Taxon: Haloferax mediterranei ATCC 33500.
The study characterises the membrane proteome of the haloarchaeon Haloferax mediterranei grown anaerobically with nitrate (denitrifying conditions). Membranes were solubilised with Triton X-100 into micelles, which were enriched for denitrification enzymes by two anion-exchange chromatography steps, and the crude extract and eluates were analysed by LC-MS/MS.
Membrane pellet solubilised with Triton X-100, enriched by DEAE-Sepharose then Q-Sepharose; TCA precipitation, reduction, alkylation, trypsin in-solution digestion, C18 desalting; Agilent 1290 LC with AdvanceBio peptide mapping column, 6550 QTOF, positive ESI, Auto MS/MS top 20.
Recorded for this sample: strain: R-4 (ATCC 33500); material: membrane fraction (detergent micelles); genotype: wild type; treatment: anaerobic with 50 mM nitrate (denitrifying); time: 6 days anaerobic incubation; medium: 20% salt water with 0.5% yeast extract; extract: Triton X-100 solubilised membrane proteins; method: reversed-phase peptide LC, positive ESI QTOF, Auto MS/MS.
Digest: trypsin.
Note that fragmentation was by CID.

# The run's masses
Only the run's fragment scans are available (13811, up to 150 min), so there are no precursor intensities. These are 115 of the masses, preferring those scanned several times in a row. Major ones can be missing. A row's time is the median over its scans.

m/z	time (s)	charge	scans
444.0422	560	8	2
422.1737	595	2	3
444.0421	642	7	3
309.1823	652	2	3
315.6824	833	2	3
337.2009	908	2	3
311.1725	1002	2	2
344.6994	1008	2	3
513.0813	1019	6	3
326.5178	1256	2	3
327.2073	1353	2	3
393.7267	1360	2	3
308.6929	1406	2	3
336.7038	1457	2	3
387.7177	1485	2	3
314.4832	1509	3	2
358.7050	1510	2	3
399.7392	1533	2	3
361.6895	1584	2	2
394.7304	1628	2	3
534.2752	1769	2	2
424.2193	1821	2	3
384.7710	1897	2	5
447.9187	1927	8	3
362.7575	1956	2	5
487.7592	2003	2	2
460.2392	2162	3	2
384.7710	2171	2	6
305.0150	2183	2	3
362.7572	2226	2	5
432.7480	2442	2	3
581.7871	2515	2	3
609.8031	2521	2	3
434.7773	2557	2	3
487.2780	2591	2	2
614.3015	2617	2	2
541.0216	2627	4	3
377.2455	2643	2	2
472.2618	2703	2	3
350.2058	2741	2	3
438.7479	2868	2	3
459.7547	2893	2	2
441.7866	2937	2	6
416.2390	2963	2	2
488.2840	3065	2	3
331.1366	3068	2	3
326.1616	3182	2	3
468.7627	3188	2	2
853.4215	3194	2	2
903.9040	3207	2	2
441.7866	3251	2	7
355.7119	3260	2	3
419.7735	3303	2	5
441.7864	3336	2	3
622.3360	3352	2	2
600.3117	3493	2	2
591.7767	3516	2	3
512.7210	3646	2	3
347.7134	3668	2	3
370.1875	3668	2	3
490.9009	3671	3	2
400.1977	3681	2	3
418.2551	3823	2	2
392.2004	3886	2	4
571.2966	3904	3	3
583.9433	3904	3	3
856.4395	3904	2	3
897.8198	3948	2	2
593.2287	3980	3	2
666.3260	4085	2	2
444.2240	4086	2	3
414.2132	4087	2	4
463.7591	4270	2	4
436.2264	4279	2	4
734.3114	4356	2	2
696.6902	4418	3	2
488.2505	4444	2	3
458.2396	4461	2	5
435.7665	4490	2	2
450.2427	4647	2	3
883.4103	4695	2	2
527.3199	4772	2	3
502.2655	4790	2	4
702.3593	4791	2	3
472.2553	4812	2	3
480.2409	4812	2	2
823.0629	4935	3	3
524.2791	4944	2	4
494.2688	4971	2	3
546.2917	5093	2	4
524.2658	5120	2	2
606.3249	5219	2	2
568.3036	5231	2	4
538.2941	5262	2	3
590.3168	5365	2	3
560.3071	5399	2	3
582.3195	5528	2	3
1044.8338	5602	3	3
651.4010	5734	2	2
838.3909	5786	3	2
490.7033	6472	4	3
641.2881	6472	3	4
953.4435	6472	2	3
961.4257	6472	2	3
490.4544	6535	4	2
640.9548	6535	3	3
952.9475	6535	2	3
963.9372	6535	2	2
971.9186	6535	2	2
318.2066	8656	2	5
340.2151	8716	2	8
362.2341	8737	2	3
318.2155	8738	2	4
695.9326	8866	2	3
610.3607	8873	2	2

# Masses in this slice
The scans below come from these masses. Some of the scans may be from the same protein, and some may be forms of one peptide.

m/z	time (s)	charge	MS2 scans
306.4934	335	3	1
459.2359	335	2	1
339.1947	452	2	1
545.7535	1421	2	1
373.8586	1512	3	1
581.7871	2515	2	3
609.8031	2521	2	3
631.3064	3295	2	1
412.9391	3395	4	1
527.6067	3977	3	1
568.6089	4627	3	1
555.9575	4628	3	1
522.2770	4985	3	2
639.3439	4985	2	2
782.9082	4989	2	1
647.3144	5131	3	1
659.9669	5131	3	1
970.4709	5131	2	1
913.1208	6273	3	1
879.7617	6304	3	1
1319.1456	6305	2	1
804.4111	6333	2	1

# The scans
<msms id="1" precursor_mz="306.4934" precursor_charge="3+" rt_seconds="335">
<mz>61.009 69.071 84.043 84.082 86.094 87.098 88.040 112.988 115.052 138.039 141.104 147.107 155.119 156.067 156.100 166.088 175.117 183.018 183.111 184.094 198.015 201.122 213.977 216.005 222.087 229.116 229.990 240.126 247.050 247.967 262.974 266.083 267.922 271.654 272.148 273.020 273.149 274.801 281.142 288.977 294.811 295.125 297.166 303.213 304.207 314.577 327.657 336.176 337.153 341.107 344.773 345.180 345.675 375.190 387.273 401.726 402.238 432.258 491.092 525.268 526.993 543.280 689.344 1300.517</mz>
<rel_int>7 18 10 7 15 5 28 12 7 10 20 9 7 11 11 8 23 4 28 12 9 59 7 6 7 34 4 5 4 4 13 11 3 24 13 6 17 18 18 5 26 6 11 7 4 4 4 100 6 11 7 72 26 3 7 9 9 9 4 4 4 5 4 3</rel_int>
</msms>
Identified fragments: y1 +R (175.117) | y2 +K (303.213) | y3 +E (432.258) | y5 +EQ (689.344) | y5²⁺ (345.180) | y6²⁺ +L (401.726) | b2 +DL (229.116) | y4-NH3 (543.280) | y4-H2O²⁺ (271.654) | y4-NH3²⁺ (272.148) | y5-H2O²⁺ (336.176) | a1 (88.040) | a2 (201.122) | imm(E-H2O) (84.043) | imm(L/I) (86.094)
Possible sequences:
1. DLEQEKR (probable)
Protein: A-type ATP synthase subunit I (atpI, I3R1C6)

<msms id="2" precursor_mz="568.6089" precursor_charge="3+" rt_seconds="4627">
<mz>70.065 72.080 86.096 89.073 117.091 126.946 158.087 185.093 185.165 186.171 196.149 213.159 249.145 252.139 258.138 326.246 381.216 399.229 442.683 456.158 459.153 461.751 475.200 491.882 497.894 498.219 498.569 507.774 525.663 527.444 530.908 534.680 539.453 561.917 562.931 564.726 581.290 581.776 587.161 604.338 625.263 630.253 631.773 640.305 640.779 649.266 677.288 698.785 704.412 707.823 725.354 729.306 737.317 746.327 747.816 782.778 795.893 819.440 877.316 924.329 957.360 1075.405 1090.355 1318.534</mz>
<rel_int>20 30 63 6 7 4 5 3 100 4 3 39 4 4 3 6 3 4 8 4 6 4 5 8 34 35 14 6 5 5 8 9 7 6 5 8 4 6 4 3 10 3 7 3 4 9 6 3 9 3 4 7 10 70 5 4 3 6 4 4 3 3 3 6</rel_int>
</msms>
Identified fragments: none
Possible sequences: none found

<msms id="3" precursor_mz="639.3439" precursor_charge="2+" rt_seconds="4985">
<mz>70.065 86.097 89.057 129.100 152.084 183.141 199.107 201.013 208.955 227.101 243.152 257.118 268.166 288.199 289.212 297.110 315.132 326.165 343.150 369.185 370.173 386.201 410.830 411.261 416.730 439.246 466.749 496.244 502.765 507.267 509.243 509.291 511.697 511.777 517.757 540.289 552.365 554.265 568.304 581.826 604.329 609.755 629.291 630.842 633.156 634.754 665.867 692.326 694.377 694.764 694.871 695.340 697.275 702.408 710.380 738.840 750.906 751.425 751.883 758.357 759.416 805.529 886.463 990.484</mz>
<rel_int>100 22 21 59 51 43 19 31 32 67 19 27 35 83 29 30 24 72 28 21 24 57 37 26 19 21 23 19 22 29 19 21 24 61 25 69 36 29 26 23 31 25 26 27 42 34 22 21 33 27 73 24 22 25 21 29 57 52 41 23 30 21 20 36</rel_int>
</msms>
Identified fragments: y2 +LR (288.199) | y4 +HD (540.289) | b2 +PE (227.101) | b3 +V (326.165) | b5 +IE (568.304) | b9 (990.484) | y3-NH3 (386.201) | a2 (199.107) | p-NH3²⁺ (630.842) | imm(P) (70.065) | imm(L/I) (86.097)
Possible sequences:
1. PEVIEAVHDLR (probable)
Protein: A-type ATP synthase subunit I (atpI, I3R1C6)

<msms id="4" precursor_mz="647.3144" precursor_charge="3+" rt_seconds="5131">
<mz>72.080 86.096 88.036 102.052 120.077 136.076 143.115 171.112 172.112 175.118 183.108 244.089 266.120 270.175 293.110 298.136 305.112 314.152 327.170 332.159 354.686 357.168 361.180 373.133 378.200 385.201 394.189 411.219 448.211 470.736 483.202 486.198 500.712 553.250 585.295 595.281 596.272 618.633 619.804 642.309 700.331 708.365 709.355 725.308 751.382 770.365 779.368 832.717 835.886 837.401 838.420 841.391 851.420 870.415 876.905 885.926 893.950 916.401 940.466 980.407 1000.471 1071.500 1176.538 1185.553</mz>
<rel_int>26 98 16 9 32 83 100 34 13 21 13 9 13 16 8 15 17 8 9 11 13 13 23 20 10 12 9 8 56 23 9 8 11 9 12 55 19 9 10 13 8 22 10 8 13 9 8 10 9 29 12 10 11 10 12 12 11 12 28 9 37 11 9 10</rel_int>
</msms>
Identified fragments: y1 +R (175.118) | y3 +GE (361.180) | y4 +S (448.211) | y5 +F (595.281) | y6 +I (708.365) | y6²⁺ (354.686) | y7 +E (837.401) | y8 +Y (1000.471) | y9 +A (1071.500) | y10 +N (1185.553) | y15²⁺ (835.886) | b2 +AV (171.112) | b4 +VD (385.201) | b7 +AGE (642.309) | b10 +INA (940.466) | y16-NH3²⁺ (876.905) | b9-H2O (851.420) | a2 (143.115) | int(YE) (293.110) | int(DAGE) (373.133) | imm(V) (72.080) | imm(L/I) (86.096) | imm(Y) (136.076)
Possible sequences:
1. AVVDAGEINAYEIFSGER (confident)
Protein: A-type ATP synthase subunit I (atpI, I3R1C6)

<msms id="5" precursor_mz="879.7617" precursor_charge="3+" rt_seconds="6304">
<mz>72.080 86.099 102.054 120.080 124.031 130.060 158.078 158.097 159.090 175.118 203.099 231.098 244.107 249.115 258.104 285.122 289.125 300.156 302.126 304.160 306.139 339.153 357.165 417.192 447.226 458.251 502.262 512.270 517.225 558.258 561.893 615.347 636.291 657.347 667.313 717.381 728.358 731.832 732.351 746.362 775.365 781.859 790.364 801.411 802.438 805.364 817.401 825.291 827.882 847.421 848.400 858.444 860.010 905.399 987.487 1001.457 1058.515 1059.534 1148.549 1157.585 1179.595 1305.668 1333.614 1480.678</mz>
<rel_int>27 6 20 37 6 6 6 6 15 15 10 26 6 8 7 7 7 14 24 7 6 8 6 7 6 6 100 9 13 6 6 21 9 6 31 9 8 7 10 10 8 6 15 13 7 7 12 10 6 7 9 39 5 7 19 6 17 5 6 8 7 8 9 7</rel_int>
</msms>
Identified fragments: y1 +R (175.118) | y2 +E (304.160) | y4 +PT (502.262) | y5 +I (615.347) | y6 +W (801.411) | y7 +G (858.444) | y8 +E (987.487) | y9 +A (1058.515) | y10 +V (1157.585) | b2 +TE (231.098) | b5 +APL (512.270) | b7 +SF (746.362) | b8 +A (817.401) | b11 +TTE (1148.549) | b13 +NA (1333.614) | b14 +F (1480.678) | b7-H2O (728.358) | a2 (203.099) | int(GW) (244.107) | int(VAE) (300.156) | imm(V) (72.080) | imm(L/I) (86.099) | imm(E) (102.054) | imm(F) (120.080) | imm(W) (159.090)
Possible sequences:
1. TEAPLSFATTENAFVAEGWIPTER (confident)
Protein: A-type ATP synthase subunit I (atpI, I3R1C6)

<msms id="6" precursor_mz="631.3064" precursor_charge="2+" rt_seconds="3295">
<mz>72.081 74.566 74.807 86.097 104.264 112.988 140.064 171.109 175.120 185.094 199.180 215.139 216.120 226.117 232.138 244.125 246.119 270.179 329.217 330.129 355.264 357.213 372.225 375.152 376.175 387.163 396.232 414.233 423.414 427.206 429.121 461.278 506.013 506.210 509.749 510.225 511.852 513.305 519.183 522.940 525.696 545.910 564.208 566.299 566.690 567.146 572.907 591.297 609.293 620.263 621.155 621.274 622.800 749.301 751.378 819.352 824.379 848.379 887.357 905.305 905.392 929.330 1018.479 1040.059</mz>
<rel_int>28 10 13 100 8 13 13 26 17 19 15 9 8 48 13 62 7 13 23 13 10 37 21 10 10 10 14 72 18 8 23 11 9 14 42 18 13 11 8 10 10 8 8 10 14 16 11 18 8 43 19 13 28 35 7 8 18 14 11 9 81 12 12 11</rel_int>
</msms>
Identified fragments: y1 +R (175.120) | y2 +G (232.138) | y6 (620.263) | y7 +E (749.301) | y7²⁺ (375.152) | y8 +V (848.379) | y9 +G (905.392) | y10 +L (1018.479) | y10²⁺ (509.749) | b2 +[Carbamyl]-SI (244.125) | b3 +L (357.213) | b4 +G (414.233) | b5 +V (513.305) | b2-H2O (226.117) | a3 (329.217) | p-NH3²⁺ (622.800) | int(LGV) (270.179) | imm(V) (72.081) | imm(L/I) (86.097)
Possible sequences:
1. [Carbamyl]-SILGVEDSDAGR (probable)
Protein: A-type ATP synthase subunit I (atpI, I3R1C6)

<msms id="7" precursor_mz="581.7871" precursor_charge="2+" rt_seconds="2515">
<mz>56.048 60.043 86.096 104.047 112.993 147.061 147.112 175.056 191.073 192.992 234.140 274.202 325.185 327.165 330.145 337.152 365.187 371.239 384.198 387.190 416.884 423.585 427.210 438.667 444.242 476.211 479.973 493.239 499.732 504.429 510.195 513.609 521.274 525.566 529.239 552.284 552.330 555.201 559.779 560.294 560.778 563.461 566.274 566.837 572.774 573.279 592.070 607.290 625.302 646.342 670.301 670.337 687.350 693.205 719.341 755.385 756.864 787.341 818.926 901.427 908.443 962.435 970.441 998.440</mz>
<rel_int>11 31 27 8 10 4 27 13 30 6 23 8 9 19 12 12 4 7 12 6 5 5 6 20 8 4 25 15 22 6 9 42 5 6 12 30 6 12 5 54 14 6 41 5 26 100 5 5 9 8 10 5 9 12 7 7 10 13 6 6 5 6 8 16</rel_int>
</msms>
Identified fragments: y1 +K (147.112) | y3 +MS (365.187) | y4 +Q (493.239) | y6 +PE (719.341) | b1 +[Carbamyl]-M (175.056) | b3 +LR (444.242) | b5 +PE (670.337) | y4-NH3 (476.211) | b3-NH3 (427.210) | b8-H2O (998.440) | b8-H2O²⁺ (499.732) | a1 (147.061) | p-H2O²⁺ (572.774) | p-NH3²⁺ (573.279) | imm(L/I) (86.096)
Possible sequences:
1. [Carbamyl]-MLRPEQMSK (probable)
Protein: A-type ATP synthase subunit I (atpI, I3R1C6)

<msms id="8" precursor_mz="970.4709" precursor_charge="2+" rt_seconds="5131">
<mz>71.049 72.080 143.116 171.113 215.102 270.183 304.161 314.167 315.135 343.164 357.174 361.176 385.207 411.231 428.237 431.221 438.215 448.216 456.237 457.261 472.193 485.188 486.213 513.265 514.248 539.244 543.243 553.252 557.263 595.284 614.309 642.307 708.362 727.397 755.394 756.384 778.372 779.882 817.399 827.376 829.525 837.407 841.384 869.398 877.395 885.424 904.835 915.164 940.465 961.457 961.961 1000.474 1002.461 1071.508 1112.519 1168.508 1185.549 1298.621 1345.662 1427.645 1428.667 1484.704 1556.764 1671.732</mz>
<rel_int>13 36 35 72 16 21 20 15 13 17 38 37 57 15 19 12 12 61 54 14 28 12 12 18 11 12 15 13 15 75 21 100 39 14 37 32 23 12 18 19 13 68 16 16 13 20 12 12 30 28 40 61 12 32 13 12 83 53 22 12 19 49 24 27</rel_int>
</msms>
The same neutral mass as scan 4, at another charge and at about the same time. Recurring here: that scan's y3, y4, y5, y6, y7, y8, y9 and y10.
Identified fragments: y2 +ER (304.161) | y3 +G (361.176) | y4 +S (448.216) | y5 +F (595.284) | y6 +I (708.362) | y7 +E (837.407) | y8 +Y (1000.474) | y9 +A (1071.508) | y10 +N (1185.549) | y11 +I (1298.621) | y13 +GE (1484.704) | y14²⁺ +A (778.372) | y16²⁺ +VD (885.424) | b2 +AV (171.113) | b3 +V (270.183) | b4 +D (385.207) | b5 +A (456.237) | b6 +G (513.265) | b7 +E (642.307) | b8 +I (755.394) | b10 +NA (940.465) | b13 +YEI (1345.662) | y10-NH3 (1168.508) | y15-NH3²⁺ (827.376) | a2 (143.116) | a7 (614.309) | a8 (727.397) | p-H2O²⁺ (961.457) | p-NH3²⁺ (961.961) | int(VD) (215.102) | int(EIN) (357.174) | imm(V) (72.080)
Possible sequences:
1. AVVDAGEINAYEIFSGER (confident)
Protein: A-type ATP synthase subunit I (atpI, I3R1C6)

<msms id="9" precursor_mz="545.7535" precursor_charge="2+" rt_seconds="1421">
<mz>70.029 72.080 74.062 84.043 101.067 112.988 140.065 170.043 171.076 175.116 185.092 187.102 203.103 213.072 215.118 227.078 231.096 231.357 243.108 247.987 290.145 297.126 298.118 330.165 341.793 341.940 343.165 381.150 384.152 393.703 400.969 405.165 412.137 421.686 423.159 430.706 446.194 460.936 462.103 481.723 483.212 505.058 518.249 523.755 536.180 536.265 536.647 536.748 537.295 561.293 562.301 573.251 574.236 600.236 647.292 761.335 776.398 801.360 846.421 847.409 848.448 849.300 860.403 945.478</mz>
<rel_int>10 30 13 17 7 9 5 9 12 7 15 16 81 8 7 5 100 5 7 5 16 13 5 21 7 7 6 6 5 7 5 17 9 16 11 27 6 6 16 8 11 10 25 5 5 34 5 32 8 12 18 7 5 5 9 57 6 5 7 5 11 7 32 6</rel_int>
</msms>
Identified fragments: y1 +R (175.116) | y2 +D (290.145) | y3 +D (405.165) | y4 +L (518.249) | y5 +E (647.292) | y6 +N (761.335) | y7 +V (860.403) | y7²⁺ (430.706) | b2 +TE (231.096) | b3 +V (330.165) | b5 +NE (573.251) | b7 +LD (801.360) | a2 (203.103) | p-H2O²⁺ (536.748) | imm(V) (72.080) | imm(E-H2O) (84.043)
Possible sequences:
1. TEVNELDDR (confident)
Protein: A-type ATP synthase subunit I (atpI, I3R1C6)

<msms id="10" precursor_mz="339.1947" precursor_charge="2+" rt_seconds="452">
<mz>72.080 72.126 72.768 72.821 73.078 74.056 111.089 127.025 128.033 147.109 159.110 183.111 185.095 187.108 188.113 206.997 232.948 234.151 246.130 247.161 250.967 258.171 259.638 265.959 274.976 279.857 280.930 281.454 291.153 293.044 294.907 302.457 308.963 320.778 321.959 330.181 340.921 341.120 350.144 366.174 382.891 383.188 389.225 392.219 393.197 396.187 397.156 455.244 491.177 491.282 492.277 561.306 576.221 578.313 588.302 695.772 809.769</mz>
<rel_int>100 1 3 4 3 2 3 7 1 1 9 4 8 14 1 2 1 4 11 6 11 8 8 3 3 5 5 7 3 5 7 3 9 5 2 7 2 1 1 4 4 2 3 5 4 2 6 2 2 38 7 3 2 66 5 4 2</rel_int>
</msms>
Identified fragments: none
Possible sequences: none found

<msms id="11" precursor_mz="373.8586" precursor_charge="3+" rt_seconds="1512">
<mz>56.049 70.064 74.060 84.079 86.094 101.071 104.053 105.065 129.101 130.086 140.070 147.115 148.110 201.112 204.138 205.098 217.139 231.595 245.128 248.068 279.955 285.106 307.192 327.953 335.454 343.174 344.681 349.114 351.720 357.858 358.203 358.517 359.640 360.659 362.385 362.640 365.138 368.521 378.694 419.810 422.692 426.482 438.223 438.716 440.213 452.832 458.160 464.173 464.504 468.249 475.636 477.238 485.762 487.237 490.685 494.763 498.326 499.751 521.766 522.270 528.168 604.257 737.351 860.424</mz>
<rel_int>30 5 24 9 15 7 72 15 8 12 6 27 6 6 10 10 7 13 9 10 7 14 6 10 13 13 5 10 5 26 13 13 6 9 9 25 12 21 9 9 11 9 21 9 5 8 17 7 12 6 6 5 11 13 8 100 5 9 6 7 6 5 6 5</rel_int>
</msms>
Identified fragments: y1 +K (147.115) | y1²⁺ (74.060) | y7²⁺ (438.223) | y8²⁺ +L (494.763) | b2 +ML (245.128) | b8²⁺ (487.237) | y1-H2O (129.101) | y1-NH3 (130.086) | y8-H2O²⁺ (485.762) | a2 (217.139) | imm(P) (70.064) | imm(K-NH3) (84.079) | imm(L/I) (86.094) | imm(Q) (101.071) | imm(M) (104.053)
Possible sequences:
1. MLRPEQMSK (likely)
Protein: A-type ATP synthase subunit I (atpI, I3R1C6), if the peptide is right

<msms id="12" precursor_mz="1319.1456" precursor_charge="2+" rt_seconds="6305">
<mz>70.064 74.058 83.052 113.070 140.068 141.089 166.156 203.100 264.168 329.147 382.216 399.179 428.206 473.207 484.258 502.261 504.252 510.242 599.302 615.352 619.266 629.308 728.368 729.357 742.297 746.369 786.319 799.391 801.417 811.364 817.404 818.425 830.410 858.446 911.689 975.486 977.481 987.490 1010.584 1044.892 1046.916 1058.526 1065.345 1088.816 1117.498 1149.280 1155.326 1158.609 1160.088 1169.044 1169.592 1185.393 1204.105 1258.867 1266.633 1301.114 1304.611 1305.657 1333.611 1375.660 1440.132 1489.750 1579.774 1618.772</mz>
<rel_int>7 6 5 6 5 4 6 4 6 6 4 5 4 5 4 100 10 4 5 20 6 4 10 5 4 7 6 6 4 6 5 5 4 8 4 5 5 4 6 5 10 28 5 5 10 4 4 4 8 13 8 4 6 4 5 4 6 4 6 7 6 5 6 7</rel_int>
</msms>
The same neutral mass as scan 5, in a different charge state and at about the same time. Recurring here: that scan's b8, b13, y4, y5, y6, y7, y8 and y9.
Identified fragments: y4 (502.261) | y5 +I (615.352) | y6 +W (801.417) | y7 +G (858.446) | y8 +E (987.490) | y9 +A (1058.526) | y13 (1489.750) | y14 +E (1618.772) | y22²⁺ (1204.105) | b6 (599.302) | b7 +F (746.369) | b8 +A (817.404) | b13 (1333.611) | b15 +FV (1579.774) | y4-H2O (484.258) | y21-NH3²⁺ (1160.088) | b7-H2O (728.368) | b8-H2O (799.391) | a2 (203.100) | imm(P) (70.064)
Possible sequences:
1. TEAPLSFATTENAFVAEGWIPTER (confident)
Protein: A-type ATP synthase subunit I (atpI, I3R1C6)

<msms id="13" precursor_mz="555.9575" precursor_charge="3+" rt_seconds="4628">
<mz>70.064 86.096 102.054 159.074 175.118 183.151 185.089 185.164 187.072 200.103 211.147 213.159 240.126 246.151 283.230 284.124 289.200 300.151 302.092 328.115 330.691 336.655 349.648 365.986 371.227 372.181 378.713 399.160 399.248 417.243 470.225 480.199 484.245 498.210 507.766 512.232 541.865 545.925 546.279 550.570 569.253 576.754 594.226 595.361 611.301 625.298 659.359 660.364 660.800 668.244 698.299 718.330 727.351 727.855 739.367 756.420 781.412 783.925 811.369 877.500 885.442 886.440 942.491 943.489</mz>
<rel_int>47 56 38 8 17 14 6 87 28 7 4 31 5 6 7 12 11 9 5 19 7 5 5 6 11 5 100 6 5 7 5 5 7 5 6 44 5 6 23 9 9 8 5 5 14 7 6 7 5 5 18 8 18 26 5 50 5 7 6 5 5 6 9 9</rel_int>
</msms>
Identified fragments: y1 +R (175.118) | y3 +EI (417.243) | y4 +E (546.279) | y5 +L (659.359) | y6 +P (756.420) | y6²⁺ (378.713) | y8 +GE (942.491) | y13²⁺ (727.351) | b2 +IV (213.159) | b6 (611.301) | b8 +LG (781.412) | a2 (185.164) | int(DA-CO) (159.074) | int(DA) (187.072) | int(GEP) (284.124) | int(DAL) (300.151) | int(PDDAL) (512.232) | int(PDDALG) (569.253) | imm(P) (70.064) | imm(L/I) (86.096) | imm(E) (102.054) | y13²⁺ M+1 (727.855) | y8 M+1 (943.489)
Possible sequences:
1. IVPDDALGEPLEEIR (confident)
Protein: A-type ATP synthase subunit I (atpI, I3R1C6)

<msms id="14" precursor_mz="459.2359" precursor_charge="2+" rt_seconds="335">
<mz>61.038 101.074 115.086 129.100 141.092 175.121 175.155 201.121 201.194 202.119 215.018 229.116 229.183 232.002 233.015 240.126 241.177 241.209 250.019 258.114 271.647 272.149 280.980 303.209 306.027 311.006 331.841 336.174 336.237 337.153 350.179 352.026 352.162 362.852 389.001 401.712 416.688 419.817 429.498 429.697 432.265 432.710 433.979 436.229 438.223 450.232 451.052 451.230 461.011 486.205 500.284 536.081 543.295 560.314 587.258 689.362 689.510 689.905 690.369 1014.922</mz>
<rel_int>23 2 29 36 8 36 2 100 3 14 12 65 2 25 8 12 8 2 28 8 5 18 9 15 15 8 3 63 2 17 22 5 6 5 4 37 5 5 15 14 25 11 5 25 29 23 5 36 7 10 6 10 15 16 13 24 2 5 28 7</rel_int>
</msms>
The same neutral mass as scan 1, in a different charge state and at about the same time. The peaks in common include that scan's b2, y1, y2 and y3.
Identified fragments: y1 +R (175.121) | y2 +K (303.209) | y3 +E (432.265) | y4 +Q (560.314) | y5 +E (689.362) | b2 +DL (229.116) | y4-NH3 (543.295) | y4-NH3²⁺ (272.149) | y5-H2O²⁺ (336.174) | a2 (201.121) | p-H2O²⁺ (450.232)
Possible sequences:
1. DLEQEKR (probable)
Protein: A-type ATP synthase subunit I (atpI, I3R1C6)

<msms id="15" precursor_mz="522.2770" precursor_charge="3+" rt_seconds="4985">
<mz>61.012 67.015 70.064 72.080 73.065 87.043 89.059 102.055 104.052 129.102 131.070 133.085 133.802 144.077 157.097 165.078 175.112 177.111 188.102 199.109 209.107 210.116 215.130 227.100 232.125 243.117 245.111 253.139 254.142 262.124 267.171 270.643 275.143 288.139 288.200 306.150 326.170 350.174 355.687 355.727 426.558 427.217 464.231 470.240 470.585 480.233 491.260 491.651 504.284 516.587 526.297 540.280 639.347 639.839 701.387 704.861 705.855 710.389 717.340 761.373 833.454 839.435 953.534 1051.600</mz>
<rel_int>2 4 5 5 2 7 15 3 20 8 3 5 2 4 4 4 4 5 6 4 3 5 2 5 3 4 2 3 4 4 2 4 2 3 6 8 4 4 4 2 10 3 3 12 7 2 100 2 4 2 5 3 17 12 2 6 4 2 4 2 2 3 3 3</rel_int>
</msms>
Identified fragments: y2 +LR (288.200) | y4 +HD (540.280) | y4²⁺ (270.643) | y5 +V (639.347) | y6 +A (710.389) | y7 +E (839.435) | y9 +VI (1051.600) | y9²⁺ (526.297) | y12²⁺ +MPE (704.861) | y12³⁺ (470.240) | b2 +GV (157.097) | b3 +M (288.139) | a2 (129.102) | p-NH3³⁺ (516.587) | int(PEV) (326.170) | imm(P) (70.064) | imm(V) (72.080) | imm(E) (102.055) | imm(M) (104.052)
Possible sequences:
1. GVMPEVIEAVHDLR (confident)
Protein: A-type ATP synthase subunit I (atpI, I3R1C6)

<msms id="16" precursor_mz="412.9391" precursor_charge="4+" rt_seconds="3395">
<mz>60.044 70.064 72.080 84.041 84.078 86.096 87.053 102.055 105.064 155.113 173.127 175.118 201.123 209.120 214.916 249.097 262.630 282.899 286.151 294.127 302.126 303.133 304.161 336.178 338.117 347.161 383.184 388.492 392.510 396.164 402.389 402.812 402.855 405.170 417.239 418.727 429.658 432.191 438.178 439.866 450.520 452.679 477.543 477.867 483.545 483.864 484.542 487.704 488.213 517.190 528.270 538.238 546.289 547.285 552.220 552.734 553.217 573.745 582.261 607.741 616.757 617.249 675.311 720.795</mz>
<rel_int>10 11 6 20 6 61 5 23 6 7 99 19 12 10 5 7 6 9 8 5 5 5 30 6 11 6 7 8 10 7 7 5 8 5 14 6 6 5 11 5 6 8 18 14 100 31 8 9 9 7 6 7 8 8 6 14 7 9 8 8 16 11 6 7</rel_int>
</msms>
Identified fragments: y1 +R (175.118) | y2 +E (304.161) | y3 +L (417.239) | y4 +E (546.289) | y9²⁺ (582.261) | y11³⁺ +GE (450.520) | y12³⁺ +V (483.545) | b2 +SI (201.123) | b8²⁺ (438.178) | b11²⁺ +VEE (616.757) | y2-H2O (286.151) | y4-H2O (528.270) | y9-NH3²⁺ (573.745) | a1 (60.044) | a2 (173.127) | imm(V) (72.080) | imm(L/I) (86.096) | imm(E) (102.055)
Possible sequences:
1. SIVGEHVDVEELER, carrying a calcium ion in place of two protons (+37.947 Da) at an undetermined site (probable)
Protein: A-type ATP synthase subunit I (atpI, I3R1C6)

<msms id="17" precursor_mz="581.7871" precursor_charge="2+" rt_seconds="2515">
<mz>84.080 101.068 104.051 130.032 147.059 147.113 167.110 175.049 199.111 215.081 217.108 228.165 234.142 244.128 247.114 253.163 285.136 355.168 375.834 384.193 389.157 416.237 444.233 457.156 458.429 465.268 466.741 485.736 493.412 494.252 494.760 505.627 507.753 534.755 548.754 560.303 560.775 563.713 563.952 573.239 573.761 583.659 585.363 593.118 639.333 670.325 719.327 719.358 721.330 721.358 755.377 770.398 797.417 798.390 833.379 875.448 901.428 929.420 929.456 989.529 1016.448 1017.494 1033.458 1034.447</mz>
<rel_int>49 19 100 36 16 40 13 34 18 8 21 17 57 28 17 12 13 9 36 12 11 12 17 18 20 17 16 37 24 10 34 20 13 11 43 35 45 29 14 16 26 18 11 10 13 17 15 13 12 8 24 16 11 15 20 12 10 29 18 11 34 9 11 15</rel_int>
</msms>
Same precursor as scan 7 and at about the same time. Shared peaks include that scan's b3, b5, y1 and y6.
Identified fragments: y1 +K (147.113) | y2 +S (234.142) | y6 (719.327) | y8²⁺ +LR (494.760) | b1 +[Carbamyl]-M (175.049) | b3 +LR (444.233) | b5 +PE (670.325) | b6 +Q (798.390) | b7 +M (929.420) | b8 +S (1016.448) | a1 (147.059) | a3 (416.237) | a7 (901.428) | imm(K-NH3) (84.080) | imm(Q) (101.068) | imm(M) (104.051)
Possible sequences:
1. [Carbamyl]-MLRPEQMSK (probable)
Protein: A-type ATP synthase subunit I (atpI, I3R1C6)

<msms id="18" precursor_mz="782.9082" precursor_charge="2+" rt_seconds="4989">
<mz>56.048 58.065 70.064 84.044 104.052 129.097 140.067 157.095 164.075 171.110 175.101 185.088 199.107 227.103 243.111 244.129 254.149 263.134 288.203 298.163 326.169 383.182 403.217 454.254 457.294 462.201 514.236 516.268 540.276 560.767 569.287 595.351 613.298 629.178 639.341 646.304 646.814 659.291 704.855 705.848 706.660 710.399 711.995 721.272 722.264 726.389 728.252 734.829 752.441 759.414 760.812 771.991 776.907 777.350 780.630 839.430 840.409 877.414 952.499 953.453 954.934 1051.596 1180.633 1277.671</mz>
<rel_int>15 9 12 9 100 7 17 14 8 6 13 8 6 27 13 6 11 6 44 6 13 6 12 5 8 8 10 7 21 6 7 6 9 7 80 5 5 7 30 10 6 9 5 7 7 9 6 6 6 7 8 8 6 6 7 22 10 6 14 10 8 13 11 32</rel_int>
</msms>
Same neutral mass as scan 15, in a different charge state and at about the same time. Recurring here: scan 15's b2, y2, y6, y7, y9 and y12²⁺.
Identified fragments: y2 +LR (288.203) | y6 (710.399) | y7 +E (839.430) | y9 +VI (1051.596) | y10 +E (1180.633) | y11 +P (1277.671) | y11²⁺ (639.341) | y12²⁺ +M (704.855) | b2 +GV (157.095) | b5 +MPE (514.236) | b6 +V (613.298) | b7 +I (726.389) | int(PE-CO) (199.107) | int(PE) (227.103) | int(PEV) (326.169) | imm(P) (70.064) | imm(E-H2O) (84.044) | imm(M) (104.052)
Possible sequences:
1. GVMPEVIEAVHDLR (confident)
Protein: A-type ATP synthase subunit I (atpI, I3R1C6)

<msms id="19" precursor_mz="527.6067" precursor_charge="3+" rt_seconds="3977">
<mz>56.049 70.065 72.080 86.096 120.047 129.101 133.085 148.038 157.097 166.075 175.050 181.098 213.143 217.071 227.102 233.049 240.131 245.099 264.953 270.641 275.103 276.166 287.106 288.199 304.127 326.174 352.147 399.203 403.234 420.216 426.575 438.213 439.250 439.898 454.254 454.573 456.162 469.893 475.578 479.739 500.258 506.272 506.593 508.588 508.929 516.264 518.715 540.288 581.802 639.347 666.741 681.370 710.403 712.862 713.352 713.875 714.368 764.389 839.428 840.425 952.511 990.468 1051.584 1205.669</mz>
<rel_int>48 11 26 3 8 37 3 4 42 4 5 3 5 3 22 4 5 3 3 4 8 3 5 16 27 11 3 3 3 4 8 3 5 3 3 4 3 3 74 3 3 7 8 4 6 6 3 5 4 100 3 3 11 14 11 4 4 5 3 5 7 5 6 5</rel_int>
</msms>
Relative to scan 15, this peptide measures about 15.99 Da heavier. The peaks in common include scan 15's b2, y2, y4, y4²⁺, y5, y6, y7 and y9. Moved by the same mass, divided by the ion's charge: scan 15's b3 to 304.127, y12²⁺ to 712.862, y12³⁺ to 475.578.
Identified fragments: y2 +LR (288.199) | y3 +D (403.234) | y4 +H (540.288) | y4²⁺ (270.641) | y5 +V (639.347) | y6 +A (710.403) | y7 +E (839.428) | y7²⁺ (420.216) | y8 +I (952.511) | y9 +V (1051.584) | y12²⁺ +M[Oxidation]PE (712.862) | y12³⁺ (475.578) | b2 +GV (157.097) | b3 +M[Oxidation] (304.127) | y10-H2O²⁺ (581.802) | b3-CH4SO (240.131) | a2 (129.101) | p-CH4SO³⁺ (506.272) | int(PE) (227.102) | int(PEVI) (439.250) | imm(P) (70.065) | imm(V) (72.080) | imm(L/I) (86.096)
Possible sequences:
1. GVM[Oxidation]PEVIEAVHDLR (confident)
Protein: A-type ATP synthase subunit I (atpI, I3R1C6)

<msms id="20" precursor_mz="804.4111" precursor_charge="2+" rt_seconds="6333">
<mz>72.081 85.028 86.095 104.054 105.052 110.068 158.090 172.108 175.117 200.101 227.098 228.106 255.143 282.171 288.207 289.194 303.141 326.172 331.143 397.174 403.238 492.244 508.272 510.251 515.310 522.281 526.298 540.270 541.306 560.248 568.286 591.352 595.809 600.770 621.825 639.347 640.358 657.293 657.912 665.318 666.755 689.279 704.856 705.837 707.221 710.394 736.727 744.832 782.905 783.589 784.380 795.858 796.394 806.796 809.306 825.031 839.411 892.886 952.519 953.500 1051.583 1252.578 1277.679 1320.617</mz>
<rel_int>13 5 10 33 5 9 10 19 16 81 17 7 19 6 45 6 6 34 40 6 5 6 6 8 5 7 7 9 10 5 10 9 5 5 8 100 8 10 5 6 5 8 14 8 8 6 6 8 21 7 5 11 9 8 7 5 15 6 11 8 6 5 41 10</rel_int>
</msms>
Compared with scan 15, this peptide measures about 43.00 Da heavier. Recurring here: that scan's y2, y5, y6, y9, y9²⁺ and y12²⁺. Moved by the same mass: that scan's b2 to 200.101, b3 to 331.143.
Identified fragments: y1 +R (175.117) | y2 +L (288.207) | y5 +VHD (639.347) | y6 +A (710.394) | y8 +IE (952.519) | y9 +V (1051.583) | y9²⁺ (526.298) | y11 +PE (1277.679) | y12²⁺ +M (704.856) | b2 +[Carbamyl]-GV (200.101) | b3 +M (331.143) | b12 (1320.617) | y1-NH3 (158.090) | y4-H2O (522.281) | a2 (172.108) | a3 (303.141) | int(PEV) (326.172) | imm(V) (72.081) | imm(L/I) (86.095) | imm(M) (104.054) | imm(H) (110.068)
Possible sequences:
1. [Carbamyl]-GVMPEVIEAVHDLR (probable)
Protein: A-type ATP synthase subunit I (atpI, I3R1C6)

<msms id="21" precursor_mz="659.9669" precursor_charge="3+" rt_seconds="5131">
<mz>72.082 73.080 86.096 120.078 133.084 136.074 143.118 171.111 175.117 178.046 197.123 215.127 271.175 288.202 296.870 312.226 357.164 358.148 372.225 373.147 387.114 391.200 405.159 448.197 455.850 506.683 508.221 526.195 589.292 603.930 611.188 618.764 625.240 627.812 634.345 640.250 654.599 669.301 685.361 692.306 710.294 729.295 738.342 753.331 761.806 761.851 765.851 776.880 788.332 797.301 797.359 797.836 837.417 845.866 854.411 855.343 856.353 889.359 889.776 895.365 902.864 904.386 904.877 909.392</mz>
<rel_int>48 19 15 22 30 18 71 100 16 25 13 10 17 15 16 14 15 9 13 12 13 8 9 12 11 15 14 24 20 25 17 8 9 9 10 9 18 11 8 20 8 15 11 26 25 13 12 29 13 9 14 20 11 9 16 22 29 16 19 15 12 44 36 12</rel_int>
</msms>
Identified fragments: none
Possible sequences: no peptide assigned

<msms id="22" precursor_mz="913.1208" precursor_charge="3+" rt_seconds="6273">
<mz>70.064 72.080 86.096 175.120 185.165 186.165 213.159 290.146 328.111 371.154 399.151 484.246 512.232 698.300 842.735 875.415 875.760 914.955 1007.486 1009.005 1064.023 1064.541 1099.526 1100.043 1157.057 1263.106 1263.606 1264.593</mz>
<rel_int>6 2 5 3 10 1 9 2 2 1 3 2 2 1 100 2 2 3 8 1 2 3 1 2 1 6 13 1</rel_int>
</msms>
Compared with scan 13, this peptide measures about 1071.49 Da heavier. Shared peaks include that scan's b2 and y1. Shifted by that mass, divided by the ion's charge: that scan's y13²⁺ to 1263.106 (y22²⁺ here).
Identified fragments: y1 +R (175.120) | y2 +D (290.146) | y18²⁺ (1064.023) | y20²⁺ +DA (1157.057) | y22²⁺ +PD (1263.106) | b2 +IV (213.159) | b10 (1007.486) | a2 (185.165) | int(PDD) (328.111) | int(PDDA) (399.151) | int(PDDAL) (512.232) | imm(P) (70.064) | imm(V) (72.080) | imm(L/I) (86.096) | a2 M+1 (186.165) | y22²⁺ M+1 (1263.606)
Possible sequences:
1. IVPDDALGEPLEEIRTEVNELDDR (probable)
Protein: A-type ATP synthase subunit I (atpI, I3R1C6)

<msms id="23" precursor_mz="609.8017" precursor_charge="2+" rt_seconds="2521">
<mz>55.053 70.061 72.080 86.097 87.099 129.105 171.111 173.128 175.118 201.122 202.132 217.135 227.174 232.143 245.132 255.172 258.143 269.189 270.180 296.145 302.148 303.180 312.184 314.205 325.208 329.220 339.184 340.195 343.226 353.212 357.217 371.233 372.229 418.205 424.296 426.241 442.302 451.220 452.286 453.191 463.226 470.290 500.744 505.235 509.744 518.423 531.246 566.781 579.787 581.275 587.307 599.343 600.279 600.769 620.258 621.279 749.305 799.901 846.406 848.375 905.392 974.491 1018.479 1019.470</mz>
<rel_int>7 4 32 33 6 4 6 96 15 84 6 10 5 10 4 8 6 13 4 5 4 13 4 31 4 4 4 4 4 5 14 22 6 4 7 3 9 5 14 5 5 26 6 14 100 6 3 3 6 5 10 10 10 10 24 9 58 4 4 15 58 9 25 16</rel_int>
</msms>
Against scan 6, this peptide measures about 43.01 Da lighter. The peaks in common include scan 6's y1, y2, y6, y7, y8, y9, y10 and y10²⁺. Moved by the same mass: scan 6's b2 to 201.122, b3 to 314.205, b4 to 371.233, b5 to 470.290.
Identified fragments: y1 +R (175.118) | y2 +G (232.143) | y3 +A (303.180) | y4 +D (418.205) | y5 +S (505.235) | y6 +D (620.258) | y7 +E (749.305) | y8 +V (848.375) | y9 +G (905.392) | y10 +L (1018.479) | y10²⁺ (509.744) | b2 +SI (201.122) | b3 +L (314.205) | b4 +G (371.233) | b5 +V (470.290) | b6 +E (599.343) | y10-H2O²⁺ (500.744) | b4-H2O (353.212) | b5-H2O (452.286) | a2 (173.128) | a5 (442.302) | int(LG) (171.111) | int(IL) (227.174) | int(LGV) (270.180) | imm(V) (72.080) | imm(L/I) (86.097) | imm(L/I) M+1 (87.099)
Possible sequences:
1. SILGVEDSDAGR (confident)
Protein: A-type ATP synthase subunit I (atpI, I3R1C6)

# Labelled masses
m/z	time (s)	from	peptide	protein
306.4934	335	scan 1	DLEQEKR	atpI
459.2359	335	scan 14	DLEQEKR	atpI
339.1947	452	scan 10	unknown	-
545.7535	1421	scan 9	TEVNELDDR	atpI
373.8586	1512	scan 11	MLRPEQMSK (uncertain)	atpI, if the peptide is right
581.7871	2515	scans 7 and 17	[Carbamyl]-MLRPEQMSK	atpI
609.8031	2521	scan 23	SILGVEDSDAGR	atpI
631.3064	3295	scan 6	[Carbamyl]-SILGVEDSDAGR	atpI
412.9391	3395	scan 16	SIVGEHVDVEELER with a calcium ion in place of two protons (+37.947 Da) (unlocalised)	atpI
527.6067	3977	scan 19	GVM[Oxidation]PEVIEAVHDLR	atpI
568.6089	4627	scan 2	unknown	-
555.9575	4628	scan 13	IVPDDALGEPLEEIR	atpI
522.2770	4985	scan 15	GVMPEVIEAVHDLR	atpI
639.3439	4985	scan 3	PEVIEAVHDLR	atpI
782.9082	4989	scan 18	GVMPEVIEAVHDLR	atpI
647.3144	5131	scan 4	AVVDAGEINAYEIFSGER	atpI
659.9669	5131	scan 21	unknown	-
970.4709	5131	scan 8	AVVDAGEINAYEIFSGER	atpI
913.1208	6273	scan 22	IVPDDALGEPLEEIRTEVNELDDR	atpI
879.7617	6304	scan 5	TEAPLSFATTENAFVAEGWIPTER	atpI
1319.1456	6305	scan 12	TEAPLSFATTENAFVAEGWIPTER	atpI
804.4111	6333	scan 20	[Carbamyl]-GVMPEVIEAVHDLR	atpI

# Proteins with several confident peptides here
- Scans 1, 3, 4, 5, 6, 7, 8, 9, 12, 13, 14, 15, 16, 17, 18, 19, 20, 22 and 23: 11 peptides of A-type ATP synthase subunit I (atpI, I3R1C6). These scans cover residues 1-9, 17-30, 71-82, 85-108, 160-177, 221-227, 265-288 and 298-311 of its 729 residues. Scan 11 may belong here too.